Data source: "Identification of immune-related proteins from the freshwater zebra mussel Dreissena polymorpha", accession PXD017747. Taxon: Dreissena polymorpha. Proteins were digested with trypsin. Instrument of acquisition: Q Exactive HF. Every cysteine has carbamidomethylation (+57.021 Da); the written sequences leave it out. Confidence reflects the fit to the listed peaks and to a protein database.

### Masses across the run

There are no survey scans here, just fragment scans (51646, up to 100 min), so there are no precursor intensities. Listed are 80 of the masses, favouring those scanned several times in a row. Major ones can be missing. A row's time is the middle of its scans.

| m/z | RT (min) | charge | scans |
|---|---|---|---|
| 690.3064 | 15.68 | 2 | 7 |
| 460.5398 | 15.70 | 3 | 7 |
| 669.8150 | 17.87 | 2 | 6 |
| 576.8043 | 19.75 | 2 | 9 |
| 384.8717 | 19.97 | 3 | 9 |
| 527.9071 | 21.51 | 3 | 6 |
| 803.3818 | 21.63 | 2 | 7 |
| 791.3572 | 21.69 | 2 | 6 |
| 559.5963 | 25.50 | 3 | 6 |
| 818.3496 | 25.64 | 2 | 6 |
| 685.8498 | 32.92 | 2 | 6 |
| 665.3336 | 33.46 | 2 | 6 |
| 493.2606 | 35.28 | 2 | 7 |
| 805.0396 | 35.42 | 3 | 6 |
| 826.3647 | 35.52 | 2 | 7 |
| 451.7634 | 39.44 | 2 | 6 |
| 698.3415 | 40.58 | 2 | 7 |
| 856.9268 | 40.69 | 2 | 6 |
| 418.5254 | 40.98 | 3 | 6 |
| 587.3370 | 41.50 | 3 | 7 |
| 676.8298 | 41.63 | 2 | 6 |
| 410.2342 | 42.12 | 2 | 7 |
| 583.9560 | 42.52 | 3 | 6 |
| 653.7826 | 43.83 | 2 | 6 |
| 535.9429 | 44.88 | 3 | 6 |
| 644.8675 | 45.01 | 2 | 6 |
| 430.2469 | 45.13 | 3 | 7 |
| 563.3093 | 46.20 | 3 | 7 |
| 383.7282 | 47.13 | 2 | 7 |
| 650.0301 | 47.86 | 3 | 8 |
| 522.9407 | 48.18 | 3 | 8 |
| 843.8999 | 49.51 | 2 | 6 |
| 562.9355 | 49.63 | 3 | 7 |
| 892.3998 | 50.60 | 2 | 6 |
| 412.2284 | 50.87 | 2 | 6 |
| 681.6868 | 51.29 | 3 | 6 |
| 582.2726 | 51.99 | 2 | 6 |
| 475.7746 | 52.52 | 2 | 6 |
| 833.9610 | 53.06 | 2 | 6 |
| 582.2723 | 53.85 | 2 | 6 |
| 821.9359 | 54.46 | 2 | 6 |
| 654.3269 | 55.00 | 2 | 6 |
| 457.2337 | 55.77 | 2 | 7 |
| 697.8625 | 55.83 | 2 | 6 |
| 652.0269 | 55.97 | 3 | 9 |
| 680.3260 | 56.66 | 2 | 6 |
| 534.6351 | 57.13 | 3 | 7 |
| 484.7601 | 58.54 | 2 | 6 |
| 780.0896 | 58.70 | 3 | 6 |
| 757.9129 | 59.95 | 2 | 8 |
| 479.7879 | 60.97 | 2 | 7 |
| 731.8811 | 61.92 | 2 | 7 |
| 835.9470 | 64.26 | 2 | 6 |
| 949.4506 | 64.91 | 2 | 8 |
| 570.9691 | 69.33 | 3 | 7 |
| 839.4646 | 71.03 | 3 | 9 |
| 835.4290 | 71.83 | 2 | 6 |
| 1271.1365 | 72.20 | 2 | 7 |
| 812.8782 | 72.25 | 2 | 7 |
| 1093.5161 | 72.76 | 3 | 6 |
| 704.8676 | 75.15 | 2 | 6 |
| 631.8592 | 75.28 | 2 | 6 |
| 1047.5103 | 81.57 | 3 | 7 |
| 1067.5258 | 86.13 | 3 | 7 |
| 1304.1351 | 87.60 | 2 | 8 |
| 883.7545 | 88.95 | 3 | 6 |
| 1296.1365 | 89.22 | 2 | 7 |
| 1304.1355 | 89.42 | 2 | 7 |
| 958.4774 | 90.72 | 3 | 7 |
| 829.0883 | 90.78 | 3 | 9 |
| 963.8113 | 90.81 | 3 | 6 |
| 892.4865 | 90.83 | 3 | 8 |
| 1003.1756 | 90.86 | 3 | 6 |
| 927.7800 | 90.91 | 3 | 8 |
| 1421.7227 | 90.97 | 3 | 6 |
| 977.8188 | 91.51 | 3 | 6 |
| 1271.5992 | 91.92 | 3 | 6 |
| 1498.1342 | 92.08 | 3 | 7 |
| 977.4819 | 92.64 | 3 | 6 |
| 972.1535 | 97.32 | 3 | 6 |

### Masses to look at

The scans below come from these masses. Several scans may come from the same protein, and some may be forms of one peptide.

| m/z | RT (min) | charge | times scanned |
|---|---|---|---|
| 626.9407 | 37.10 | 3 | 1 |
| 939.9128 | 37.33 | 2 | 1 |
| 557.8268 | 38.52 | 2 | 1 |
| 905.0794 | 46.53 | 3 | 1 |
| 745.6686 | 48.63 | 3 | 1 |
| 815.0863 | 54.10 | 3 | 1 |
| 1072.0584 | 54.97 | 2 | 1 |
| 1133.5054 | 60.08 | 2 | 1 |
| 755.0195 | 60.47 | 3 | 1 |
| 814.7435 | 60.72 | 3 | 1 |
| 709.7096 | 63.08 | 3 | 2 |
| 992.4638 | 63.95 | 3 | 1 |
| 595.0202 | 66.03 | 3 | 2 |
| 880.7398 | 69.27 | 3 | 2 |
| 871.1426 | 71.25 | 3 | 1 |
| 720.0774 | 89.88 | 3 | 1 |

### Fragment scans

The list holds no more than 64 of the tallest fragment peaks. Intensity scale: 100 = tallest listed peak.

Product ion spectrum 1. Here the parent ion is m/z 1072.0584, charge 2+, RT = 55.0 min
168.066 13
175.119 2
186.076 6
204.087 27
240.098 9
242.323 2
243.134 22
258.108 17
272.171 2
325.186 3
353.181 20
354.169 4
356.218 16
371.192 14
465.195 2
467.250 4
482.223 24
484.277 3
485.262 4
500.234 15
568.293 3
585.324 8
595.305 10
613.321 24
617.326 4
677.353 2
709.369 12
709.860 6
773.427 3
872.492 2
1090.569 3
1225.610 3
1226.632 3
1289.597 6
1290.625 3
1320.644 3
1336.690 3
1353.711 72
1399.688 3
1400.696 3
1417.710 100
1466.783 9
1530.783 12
Top hit: EQLELIPTEAM(ox)VRPGQTSK
Match confidence: 99%
Interpreted peaks:
  617.326 y6
  773.427 y7
  872.492 y8
  1090.569 y10
  1320.644 y12
  1417.710 y13
  709.369 y13 2+
  1530.783 y14
  258.108 b2
  371.192 b3
  500.234 b4
  613.321 b5
  1353.711 y13-CH4SO
  1399.688 y13-H2O
  1400.696 y13-NH3
  240.098 b2-H2O
  353.181 b3-H2O
  354.169 b3-NH3
  482.223 b4-H2O
  595.305 b5-H2O
  585.324 a5
  243.134 internal LE
  356.218 internal LEL
  484.277 internal QLEL

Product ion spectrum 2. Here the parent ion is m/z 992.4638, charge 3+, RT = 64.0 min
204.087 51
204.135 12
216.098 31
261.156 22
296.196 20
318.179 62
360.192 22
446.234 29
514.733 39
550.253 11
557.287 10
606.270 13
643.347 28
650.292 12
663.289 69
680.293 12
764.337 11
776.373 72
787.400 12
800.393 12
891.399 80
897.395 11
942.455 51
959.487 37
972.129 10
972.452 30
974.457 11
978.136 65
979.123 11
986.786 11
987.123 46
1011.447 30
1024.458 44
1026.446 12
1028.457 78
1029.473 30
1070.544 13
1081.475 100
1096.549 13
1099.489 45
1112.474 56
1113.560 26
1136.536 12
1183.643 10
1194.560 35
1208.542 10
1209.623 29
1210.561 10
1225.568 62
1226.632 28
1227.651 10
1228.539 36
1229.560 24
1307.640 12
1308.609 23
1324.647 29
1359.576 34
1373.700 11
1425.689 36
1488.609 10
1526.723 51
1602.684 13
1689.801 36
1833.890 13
Top hit: NTNVLREDK(carb)IFNEMEAHDLGCGAGGGK
Match confidence: 90%
Interpreted peaks:
  204.135 y2
  261.156 y3
  318.179 y4
  446.234 y6
  606.270 y7
  663.289 y8
  776.373 y9
  891.399 y10
  1028.457 y11
  514.733 y11 2+
  1099.489 y12
  550.253 y12 2+
  1228.539 y13
  1359.576 y14
  680.293 y14 2+
  1488.609 y15
  1602.684 y16
  216.098 b2
  942.455 b8
  1113.560 b9
  557.287 b9 2+
  1226.632 b10
  1373.700 b11
  974.457 b16 2+
  1011.447 y11-NH3
  1081.475 y12-H2O
  1208.542 y22-H2O 2+
  1096.549 b9-NH3
  1209.623 b10-NH3
  800.393 b13-NH3 2+
  986.786 precursor-NH3 3+

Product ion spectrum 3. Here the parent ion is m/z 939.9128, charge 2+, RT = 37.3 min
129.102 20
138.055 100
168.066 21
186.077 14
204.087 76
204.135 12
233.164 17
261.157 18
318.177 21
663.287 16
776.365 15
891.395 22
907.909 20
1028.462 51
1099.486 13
Compared with scan 2, the neutral mass is about 1096.56 Da lighter. Recurring here: that scan's y2, y4, y8, y9, y10, y11 and y12.
Top hit: IFNEM(ox)EAHDLGCGAGGGK
Match confidence: 90%
Interpreted peaks:
  204.135 y2
  318.177 y4
  663.287 y8
  776.365 y9
  891.395 y10
  1028.462 y11
  1099.486 y12
  261.157 b2
  129.102 y1-H2O
  233.164 a2
  907.909 precursor-CH4SO 2+

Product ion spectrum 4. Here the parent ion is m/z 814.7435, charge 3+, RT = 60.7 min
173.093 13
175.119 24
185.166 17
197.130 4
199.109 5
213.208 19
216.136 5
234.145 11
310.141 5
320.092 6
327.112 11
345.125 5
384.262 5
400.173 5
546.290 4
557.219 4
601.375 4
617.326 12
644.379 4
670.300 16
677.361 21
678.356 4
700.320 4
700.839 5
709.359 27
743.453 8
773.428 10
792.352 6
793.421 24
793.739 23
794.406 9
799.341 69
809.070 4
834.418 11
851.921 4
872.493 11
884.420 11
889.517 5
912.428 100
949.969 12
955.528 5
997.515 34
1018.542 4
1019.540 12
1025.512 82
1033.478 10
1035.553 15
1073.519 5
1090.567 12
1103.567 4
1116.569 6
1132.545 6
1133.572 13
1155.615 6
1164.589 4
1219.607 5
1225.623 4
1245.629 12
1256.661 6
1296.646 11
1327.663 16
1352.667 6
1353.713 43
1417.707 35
Relative to scan 1, the neutral mass is about 299.11 Da heavier. Shared peaks include that scan's y6, y7, y8, y10, y13 and y13 2+. Shifted by that mass: scan 1's b2 to 557.219 (b4 here), b3 to 670.300 (b5 here), b4 to 799.341 (b6 here), b5 to 912.428 (b7 here).
Top hit: CREQ(-nh3)LELIPTEAM(ox)VRPGQTSK
Match confidence: 70%
Interpreted peaks:
  234.145 y2
  617.326 y6
  773.428 y7
  872.493 y8
  1019.540 y9
  1090.567 y10
  1219.607 y11
  1417.707 y13
  709.359 y13 2+
  557.219 b4
  670.300 b5
  799.341 b6
  400.173 b6 2+
  912.428 b7
  1025.512 b8
  1352.667 b11
  216.136 y2-H2O
  955.528 y9-CH4SO
  1155.615 y11-CH4SO
  1256.661 y12-CH4SO
  1353.713 y13-CH4SO
  677.361 y13-CH4SO 2+
  700.839 y13-NH3 2+
  997.515 a8
  809.070 precursor-NH3 3+
  199.109 internal PT

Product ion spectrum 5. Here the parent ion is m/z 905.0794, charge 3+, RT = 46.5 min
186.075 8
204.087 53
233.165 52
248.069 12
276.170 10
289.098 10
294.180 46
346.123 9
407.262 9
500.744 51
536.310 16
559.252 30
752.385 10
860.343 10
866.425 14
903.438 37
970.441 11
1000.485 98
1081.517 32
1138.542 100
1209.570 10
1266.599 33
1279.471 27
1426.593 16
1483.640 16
Top hit: IFNEMEAHDLGCGAGGGKNSEEIFK via the M+3 peak
Match confidence: 30%
Alternative assignments: IFN(deam)EMEAHDLGCGAGGGKNSEEIFK via the M+2 peak [25%]
Either deamidation, or the instrument picked a heavier isotope.
Interpreted peaks for the first candidate:
  294.180 y2
  407.262 y3
  536.310 y4
  752.385 y6
  866.425 y7
  276.170 y2-H2O
  233.165 a2
  289.098 internal CGA
  346.123 internal SEE

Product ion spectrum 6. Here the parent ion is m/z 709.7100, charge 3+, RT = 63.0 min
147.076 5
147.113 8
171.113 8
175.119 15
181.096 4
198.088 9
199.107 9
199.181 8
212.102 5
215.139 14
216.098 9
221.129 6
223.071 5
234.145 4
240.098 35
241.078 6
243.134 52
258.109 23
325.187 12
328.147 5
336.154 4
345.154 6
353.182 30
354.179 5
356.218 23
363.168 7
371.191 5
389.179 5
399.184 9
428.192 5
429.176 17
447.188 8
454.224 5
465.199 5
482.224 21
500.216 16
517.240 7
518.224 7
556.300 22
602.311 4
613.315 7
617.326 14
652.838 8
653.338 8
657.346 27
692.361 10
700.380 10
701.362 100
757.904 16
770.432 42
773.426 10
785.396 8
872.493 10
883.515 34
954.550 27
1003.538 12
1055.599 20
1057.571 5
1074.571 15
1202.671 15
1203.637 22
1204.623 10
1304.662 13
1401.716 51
Against scan 1, this peptide measures about 15.99 Da lighter. Recurring here: scan 1's b2, b3, b5, y6, y7 and y8. Moved by the same mass, divided by the ion's charge: scan 1's y10 to 1074.571, y12 to 1304.662, y13 to 1401.716, y13 2+ to 701.362.
Top hit: EQLELIPTEAMVRPGQTSK
Match confidence: 99%
Interpreted peaks:
  147.113 y1
  234.145 y2
  617.326 y6
  773.426 y7
  872.493 y8
  1003.538 y9
  1074.571 y10
  602.311 y11 2+
  1304.662 y12
  652.838 y12 2+
  1401.716 y13
  701.362 y13 2+
  757.904 y14 2+
  258.109 b2
  371.191 b3
  613.315 b5
  692.361 y13-H2O 2+
  240.098 b2-H2O
  353.182 b3-H2O
  482.224 b4-H2O
  171.113 internal PT-CO
  181.096 internal PT-H2O
  199.107 internal PT
  215.139 internal LE-CO
  243.134 internal LE
  356.218 internal LEL
  653.338 y12 2+ isotope

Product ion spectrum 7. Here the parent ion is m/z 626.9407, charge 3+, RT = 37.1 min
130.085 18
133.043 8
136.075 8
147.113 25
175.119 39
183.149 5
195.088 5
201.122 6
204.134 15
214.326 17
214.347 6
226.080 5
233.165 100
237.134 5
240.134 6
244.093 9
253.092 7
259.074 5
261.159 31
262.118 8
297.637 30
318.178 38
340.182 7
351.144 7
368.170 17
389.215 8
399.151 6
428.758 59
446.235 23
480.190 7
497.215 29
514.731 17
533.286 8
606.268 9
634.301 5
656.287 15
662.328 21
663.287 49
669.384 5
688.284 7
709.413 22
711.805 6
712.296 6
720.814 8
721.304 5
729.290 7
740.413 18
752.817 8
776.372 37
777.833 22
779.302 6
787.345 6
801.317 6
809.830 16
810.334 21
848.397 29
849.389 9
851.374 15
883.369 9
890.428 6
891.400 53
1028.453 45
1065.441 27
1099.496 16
The same neutral mass as scan 3, at another charge and at about the same time. The peaks in common include that scan's b2, y2, y4, y8, y9, y10, y11 and y12.
Top hit: IFNEM(ox)EAHDLGCGAGGGK
Match confidence: 99%
Interpreted peaks:
  147.113 y1
  204.134 y2
  318.178 y4
  389.215 y5
  446.235 y6
  606.268 y7
  663.287 y8
  776.372 y9
  891.400 y10
  1028.453 y11
  514.731 y11 2+
  1099.496 y12
  688.284 y14 2+
  752.817 y15 2+
  883.369 y17 2+
  261.159 b2
  809.830 b15 2+
  130.085 y1-NH3
  656.287 y14-CH4SO 2+
  720.814 y15-CH4SO 2+
  801.317 b15-NH3 2+
  233.165 a2
  226.080 internal NE-H2O
  244.093 internal NE
  253.092 internal HD
  262.118 internal FN
  133.043 immonium C(cam)
  810.334 b15 2+ isotope

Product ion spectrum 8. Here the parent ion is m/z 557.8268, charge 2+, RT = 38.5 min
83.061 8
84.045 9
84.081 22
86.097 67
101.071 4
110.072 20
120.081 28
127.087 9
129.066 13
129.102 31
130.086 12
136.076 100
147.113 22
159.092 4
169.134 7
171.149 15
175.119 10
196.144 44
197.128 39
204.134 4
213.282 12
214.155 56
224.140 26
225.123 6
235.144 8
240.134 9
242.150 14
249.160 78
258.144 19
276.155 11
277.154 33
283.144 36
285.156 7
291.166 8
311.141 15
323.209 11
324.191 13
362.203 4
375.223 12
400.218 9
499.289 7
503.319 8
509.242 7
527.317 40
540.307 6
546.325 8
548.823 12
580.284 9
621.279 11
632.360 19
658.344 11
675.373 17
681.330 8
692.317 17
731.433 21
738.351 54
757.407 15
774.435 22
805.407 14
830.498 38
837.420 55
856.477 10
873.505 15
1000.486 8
Top hit: QIVVEK(carb)VEK
Match confidence: 90%
Interpreted peaks:
  147.113 y1
  276.155 y2
  375.223 y3
  546.325 y4
  675.373 y5
  774.435 y6
  873.505 y7
  242.150 b2
  129.102 y1-H2O
  130.086 y1-NH3
  258.144 y2-H2O
  658.344 y5-NH3
  757.407 y6-NH3
  856.477 y7-NH3
  224.140 b2-H2O
  225.123 b2-NH3
  323.209 b3-H2O
  324.191 b3-NH3
  362.203 b6-NH3 2+
  101.071 a1
  214.155 a2
  548.823 precursor-H2O 2+
  400.218 internal VEK(carb)
  499.289 internal VVEK(carb)
  84.045 immonium E-H2O
  84.081 immonium K-NH3
  86.097 immonium L/I

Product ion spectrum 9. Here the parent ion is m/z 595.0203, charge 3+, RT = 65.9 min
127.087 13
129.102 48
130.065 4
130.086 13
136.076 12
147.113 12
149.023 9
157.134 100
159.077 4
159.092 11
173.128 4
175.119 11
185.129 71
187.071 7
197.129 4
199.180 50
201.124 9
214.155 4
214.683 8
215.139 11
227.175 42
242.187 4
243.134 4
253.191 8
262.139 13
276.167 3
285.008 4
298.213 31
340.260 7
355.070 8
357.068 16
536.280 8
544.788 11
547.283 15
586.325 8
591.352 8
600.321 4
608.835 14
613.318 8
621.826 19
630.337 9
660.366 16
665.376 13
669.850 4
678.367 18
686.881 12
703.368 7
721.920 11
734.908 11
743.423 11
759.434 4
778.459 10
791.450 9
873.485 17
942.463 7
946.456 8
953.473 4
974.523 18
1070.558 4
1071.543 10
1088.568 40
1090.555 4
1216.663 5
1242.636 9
Top hit: ALLLLK(carb)NTNVLREDK
Match confidence: 85%
Interpreted peaks:
  147.113 y1
  262.139 y2
  547.283 y4
  660.366 y5
  759.434 y6
  873.485 y7
  974.523 y8
  1088.568 y9
  544.788 y9 2+
  630.337 y10 2+
  686.881 y11 2+
  743.423 y12 2+
  185.129 b2
  298.213 b3
  129.102 y1-H2O
  130.086 y1-NH3
  1070.558 y9-H2O
  1071.543 y9-NH3
  536.280 y9-NH3 2+
  1242.636 y10-NH3
  621.826 y10-NH3 2+
  678.367 y11-NH3 2+
  734.908 y12-NH3 2+
  791.450 y13-NH3 2+
  157.134 a2
  199.180 internal LL-CO
  227.175 internal LL
  340.260 internal LLL

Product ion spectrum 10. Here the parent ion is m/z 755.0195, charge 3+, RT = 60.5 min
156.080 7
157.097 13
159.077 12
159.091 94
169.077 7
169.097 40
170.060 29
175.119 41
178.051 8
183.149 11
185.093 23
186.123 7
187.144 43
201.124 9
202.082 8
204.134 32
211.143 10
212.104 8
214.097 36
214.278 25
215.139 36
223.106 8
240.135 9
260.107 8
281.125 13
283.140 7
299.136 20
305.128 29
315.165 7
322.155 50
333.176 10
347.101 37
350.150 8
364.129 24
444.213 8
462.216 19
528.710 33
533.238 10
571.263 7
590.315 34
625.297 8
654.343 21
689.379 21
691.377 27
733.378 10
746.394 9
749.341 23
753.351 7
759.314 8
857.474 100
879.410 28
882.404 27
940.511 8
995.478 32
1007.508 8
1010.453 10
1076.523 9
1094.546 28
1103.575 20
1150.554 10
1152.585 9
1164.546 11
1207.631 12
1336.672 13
Top hit: PAFENCAHELVLEQYTGER
Match confidence: 99%
Interpreted peaks:
  175.119 y1
  625.297 y5
  753.351 y6
  995.478 y8
  1094.546 y9
  1207.631 y10
  1336.672 y11
  169.097 b2
  528.710 b9 2+
  223.106 y4-NH3 2+
  749.341 precursor-NH3 3+

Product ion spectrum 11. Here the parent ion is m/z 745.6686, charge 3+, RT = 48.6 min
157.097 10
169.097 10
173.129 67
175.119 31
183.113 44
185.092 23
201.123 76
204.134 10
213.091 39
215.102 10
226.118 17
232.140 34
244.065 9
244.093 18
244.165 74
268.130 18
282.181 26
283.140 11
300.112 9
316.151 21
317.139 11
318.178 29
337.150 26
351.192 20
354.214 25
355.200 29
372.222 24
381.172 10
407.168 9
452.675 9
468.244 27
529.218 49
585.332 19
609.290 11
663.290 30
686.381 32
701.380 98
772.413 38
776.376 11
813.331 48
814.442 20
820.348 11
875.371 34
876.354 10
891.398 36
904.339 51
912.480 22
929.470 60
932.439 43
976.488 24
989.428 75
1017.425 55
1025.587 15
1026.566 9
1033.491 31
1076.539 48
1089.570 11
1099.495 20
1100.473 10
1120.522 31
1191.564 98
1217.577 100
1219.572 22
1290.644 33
Relative to scan 3, this peptide measures about 356.17 Da heavier. The peaks in common include scan 3's y2, y4, y8, y9, y10 and y12.
Top hit: EDKIFNEMEAHDLGCGAGGGK
Match confidence: 90%
Interpreted peaks:
  204.134 y2
  318.178 y4
  663.290 y8
  776.376 y9
  891.398 y10
  1099.495 y12
  875.371 y17 2+
  468.244 b4-H2O
Likely co-fragmented peptide: CRPDGTGCLPSTCAPCLVGR, charge 3, m/z 745.34; its peaks: y1 175.119, y2 232.140, b2 317.139, b4 529.218, y6 701.380, y7 772.413, b8 904.339, b9 1017.425, y9 1033.491, y10 1120.522, y11 1217.577

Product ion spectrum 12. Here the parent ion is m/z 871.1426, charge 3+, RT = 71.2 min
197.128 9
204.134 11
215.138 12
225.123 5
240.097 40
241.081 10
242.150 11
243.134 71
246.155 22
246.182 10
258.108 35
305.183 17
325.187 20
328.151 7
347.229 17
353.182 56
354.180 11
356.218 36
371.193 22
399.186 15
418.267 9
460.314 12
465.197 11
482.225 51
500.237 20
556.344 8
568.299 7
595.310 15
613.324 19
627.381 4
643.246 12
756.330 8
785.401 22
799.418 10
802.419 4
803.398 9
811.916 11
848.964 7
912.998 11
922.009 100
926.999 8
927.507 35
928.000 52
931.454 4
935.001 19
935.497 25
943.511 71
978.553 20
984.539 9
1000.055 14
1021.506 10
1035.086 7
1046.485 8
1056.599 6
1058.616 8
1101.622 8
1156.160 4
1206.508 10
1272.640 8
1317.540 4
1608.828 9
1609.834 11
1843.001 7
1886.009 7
Top hit: EQLELIPTEAMVRPGQTSK(carb)LTVK
Match confidence: 35%
Interpreted peaks:
  246.182 y2
  347.229 y3
  460.314 y4
  1101.622 y10
  1886.009 y17
  943.511 y17 2+
  1000.055 y18 2+
  1056.599 y19 2+
  258.108 b2
  371.193 b3
  500.237 b4
  613.324 b5
  935.001 y17-NH3 2+
  240.097 b2-H2O
  241.081 b2-NH3
  353.182 b3-H2O
  482.225 b4-H2O
  595.310 b5-H2O
  328.151 internal PTE
  356.218 internal LEL
  399.186 internal PTEA
  935.497 y17-NH3 2+ isotope

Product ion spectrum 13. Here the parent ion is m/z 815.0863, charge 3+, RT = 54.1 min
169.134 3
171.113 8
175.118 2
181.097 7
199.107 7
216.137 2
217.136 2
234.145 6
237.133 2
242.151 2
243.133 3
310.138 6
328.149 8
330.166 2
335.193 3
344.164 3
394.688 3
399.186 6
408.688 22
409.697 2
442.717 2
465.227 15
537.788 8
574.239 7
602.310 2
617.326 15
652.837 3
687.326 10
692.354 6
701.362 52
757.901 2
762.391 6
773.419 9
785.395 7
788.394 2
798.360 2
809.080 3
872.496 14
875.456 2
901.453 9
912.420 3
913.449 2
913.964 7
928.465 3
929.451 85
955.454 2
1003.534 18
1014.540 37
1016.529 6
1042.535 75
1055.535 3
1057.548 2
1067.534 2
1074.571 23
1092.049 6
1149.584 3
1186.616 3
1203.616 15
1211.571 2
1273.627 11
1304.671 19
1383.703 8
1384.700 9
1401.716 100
Against scan 6, this peptide measures about 316.13 Da heavier. The peaks in common include scan 6's y9, y10, y11 2+, y12, y12 2+, y13, y13 2+ and y14 2+. Shifted by that mass: scan 6's b2 to 574.239 (b4 here), b3 to 687.326 (b5 here), b5 to 929.451 (b7 here).
Top hit: CREQLELIPTEAMVRPGQTSK
Match confidence: 99%
Interpreted peaks:
  234.145 y2
  335.193 y3
  617.326 y6
  773.419 y7
  872.496 y8
  1003.534 y9
  1074.571 y10
  537.788 y10 2+
  1203.616 y11
  602.310 y11 2+
  1304.671 y12
  652.837 y12 2+
  1401.716 y13
  701.362 y13 2+
  757.901 y14 2+
  574.239 b4
  687.326 b5
  344.164 b5 2+
  408.688 b6 2+
  929.451 b7
  465.227 b7 2+
  1042.535 b8
  913.964 b15 2+
  216.137 y2-H2O
  1057.548 y10-NH3
  1383.703 y13-H2O
  1384.700 y13-NH3
  692.354 y13-H2O 2+
  1055.535 y19-NH3 2+
  798.360 b6-H2O
  912.420 b7-NH3
  901.453 a7
  1014.540 a8
  809.080 precursor-H2O 3+
  171.113 internal PT-CO
  181.097 internal PT-H2O
  199.107 internal PT
  242.151 internal QL
  243.133 internal LE
  310.138 internal PTE-H2O
  328.149 internal PTE
  399.186 internal PTEA

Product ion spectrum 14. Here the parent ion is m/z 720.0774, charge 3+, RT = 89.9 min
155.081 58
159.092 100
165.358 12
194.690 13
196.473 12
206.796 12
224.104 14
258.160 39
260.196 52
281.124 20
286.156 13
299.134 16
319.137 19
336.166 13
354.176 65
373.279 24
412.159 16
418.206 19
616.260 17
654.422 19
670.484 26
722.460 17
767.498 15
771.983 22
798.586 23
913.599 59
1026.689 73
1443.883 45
Top hit: GPSGMWVGFNVIDKALLLLK
Match confidence: 99%
Interpreted peaks:
  260.196 y2
  373.279 y3
  670.484 y6
  798.586 y7
  913.599 y8
  1026.689 y9
  1443.883 y13
  722.460 y13 2+
  771.983 y14 2+
  155.081 b2
  299.134 b4
  616.260 b6
  224.104 b3-H2O
  281.124 b4-H2O
  412.159 b5-H2O
  258.160 internal WV-CO
  286.156 internal WV
  319.137 internal GFN
  418.206 internal VGFN
  159.092 immonium W

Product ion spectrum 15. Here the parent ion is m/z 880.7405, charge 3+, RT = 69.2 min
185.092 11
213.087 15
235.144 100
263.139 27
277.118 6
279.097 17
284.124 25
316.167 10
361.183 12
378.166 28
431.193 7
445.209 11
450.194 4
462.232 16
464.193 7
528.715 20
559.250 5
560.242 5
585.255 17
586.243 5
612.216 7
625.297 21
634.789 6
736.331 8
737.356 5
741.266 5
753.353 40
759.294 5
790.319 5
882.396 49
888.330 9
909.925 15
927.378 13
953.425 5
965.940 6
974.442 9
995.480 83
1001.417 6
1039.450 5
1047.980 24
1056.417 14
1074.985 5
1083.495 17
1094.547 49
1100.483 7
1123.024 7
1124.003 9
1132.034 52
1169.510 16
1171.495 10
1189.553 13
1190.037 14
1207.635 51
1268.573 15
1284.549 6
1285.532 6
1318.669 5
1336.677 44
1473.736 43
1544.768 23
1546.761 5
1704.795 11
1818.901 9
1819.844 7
Relative to scan 10, the neutral mass is about 377.16 Da heavier. Shared peaks include scan 10's y5, y6, y8, y9, y10 and y11.
Top hit: VYDPAFENCAHELVLEQYTGER
Match confidence: 99%
Interpreted peaks:
  361.183 y3
  462.232 y4
  625.297 y5
  753.353 y6
  882.396 y7
  995.480 y8
  1094.547 y9
  1207.635 y10
  1336.677 y11
  1473.736 y12
  1544.768 y13
  1704.795 y14
  909.925 y15 2+
  974.442 y16 2+
  1047.980 y17 2+
  1083.495 y18 2+
  1132.034 y19 2+
  1189.553 y20 2+
  263.139 b2
  378.166 b3
  445.209 y4-NH3
  736.331 y6-NH3
  1318.669 y11-H2O
  965.940 y16-NH3 2+
  1074.985 y18-NH3 2+
  1123.024 y19-H2O 2+
  235.144 a2
  185.092 internal DP-CO
  213.087 internal DP
  277.118 internal FE
  279.097 internal YD
  284.124 internal DPA
  316.167 internal PAF
  431.193 internal DPAF
  559.250 internal PAFEN

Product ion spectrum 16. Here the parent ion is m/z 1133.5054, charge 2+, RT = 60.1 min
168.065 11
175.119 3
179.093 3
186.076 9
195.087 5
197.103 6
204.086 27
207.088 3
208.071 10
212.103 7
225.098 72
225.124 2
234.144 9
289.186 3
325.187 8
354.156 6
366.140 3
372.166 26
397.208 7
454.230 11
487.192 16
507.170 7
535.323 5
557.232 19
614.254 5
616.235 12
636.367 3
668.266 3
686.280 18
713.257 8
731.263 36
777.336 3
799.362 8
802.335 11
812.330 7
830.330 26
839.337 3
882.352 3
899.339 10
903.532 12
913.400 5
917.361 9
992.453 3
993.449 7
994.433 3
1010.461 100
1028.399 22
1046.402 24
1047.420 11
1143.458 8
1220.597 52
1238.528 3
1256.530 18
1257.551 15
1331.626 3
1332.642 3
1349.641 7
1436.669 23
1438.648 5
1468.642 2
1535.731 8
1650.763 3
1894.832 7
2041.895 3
Top hit: SHFDEDVSEPIPNIECYSK
Match confidence: 99%
Interpreted peaks:
  234.144 y2
  397.208 y3
  557.232 y4
  686.280 y5
  799.362 y6
  913.400 y7
  1010.461 y8
  1220.597 y10
  1349.641 y11
  1436.669 y12
  1535.731 y13
  1650.763 y14
  1894.832 y16
  2041.895 y17
  225.098 b2
  372.166 b3
  487.192 b4
  616.235 b5
  731.263 b6
  830.330 b7
  917.361 b8
  1046.402 b9
  1143.458 b10
  1256.530 b11
  668.266 y5-H2O
  992.453 y8-H2O
  1331.626 y11-H2O
  207.088 b2-H2O
  354.156 b3-H2O
  713.257 b6-H2O
  1028.399 b9-H2O
  1238.528 b11-H2O
  197.103 a2
  802.335 a7
  212.103 internal PN
  325.187 internal IPN
  454.230 internal PNIE
  507.170 internal FDED
  535.323 internal PIPNI

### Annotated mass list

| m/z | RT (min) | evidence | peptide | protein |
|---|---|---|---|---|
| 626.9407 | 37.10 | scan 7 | IFNEM(ox)EAHDLGCGAGGGK | NTR domain-containing protein (A0A9D4DN93) |
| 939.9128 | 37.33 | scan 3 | IFNEM(ox)EAHDLGCGAGGGK | NTR domain-containing protein (A0A9D4DN93) |
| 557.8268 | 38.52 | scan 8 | QIVVEK(carb)VEK | NTR domain-containing protein (A0A9D4DN93) |
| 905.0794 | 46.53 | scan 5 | IFNEMEAHDLGCGAGGGKNSEEIFK via the M+3 peak (only a guess) | NTR domain-containing protein (A0A9D4DN93), if the peptide is right |
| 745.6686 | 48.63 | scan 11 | EDKIFNEMEAHDLGCGAGGGK | NTR domain-containing protein (A0A9D4DN93) |
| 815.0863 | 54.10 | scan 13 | CREQLELIPTEAMVRPGQTSK | NTR domain-containing protein (A0A9D4DN93) |
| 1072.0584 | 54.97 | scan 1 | EQLELIPTEAM(ox)VRPGQTSK | NTR domain-containing protein (A0A9D4DN93) |
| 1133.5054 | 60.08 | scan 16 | SHFDEDVSEPIPNIECYSK | NTR domain-containing protein (A0A9D4DN93) |
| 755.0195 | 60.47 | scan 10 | PAFENCAHELVLEQYTGER | NTR domain-containing protein (A0A9D4DN93) |
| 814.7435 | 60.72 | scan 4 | CREQ(-nh3)LELIPTEAM(ox)VRPGQTSK (uncertain) | NTR domain-containing protein (A0A9D4DN93), if the peptide is right |
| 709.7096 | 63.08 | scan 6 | EQLELIPTEAMVRPGQTSK | NTR domain-containing protein (A0A9D4DN93) |
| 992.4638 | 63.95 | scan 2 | NTNVLREDK(carb)IFNEMEAHDLGCGAGGGK | NTR domain-containing protein (A0A9D4DN93) |
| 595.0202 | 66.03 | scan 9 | ALLLLK(carb)NTNVLREDK | NTR domain-containing protein (A0A9D4DN93) |
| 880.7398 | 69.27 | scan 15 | VYDPAFENCAHELVLEQYTGER | NTR domain-containing protein (A0A9D4DN93) |
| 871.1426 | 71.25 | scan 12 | EQLELIPTEAMVRPGQTSK(carb)LTVK (only a guess) | NTR domain-containing protein (A0A9D4DN93), if the peptide is right |
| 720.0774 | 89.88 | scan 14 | GPSGMWVGFNVIDKALLLLK | NTR domain-containing protein (A0A9D4DN93) |

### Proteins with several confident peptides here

- Scans 1, 2, 3, 6, 7, 8, 9, 10, 11, 13, 14, 15 and 16: 11 peptides of NTR domain-containing protein (DPMN_187031, A0A9D4DN93). These scans cover residues 217-247, 333-353, 358-404 and 479-497 of its 1534 residues. Scans 4, 5 and 12 may belong here too.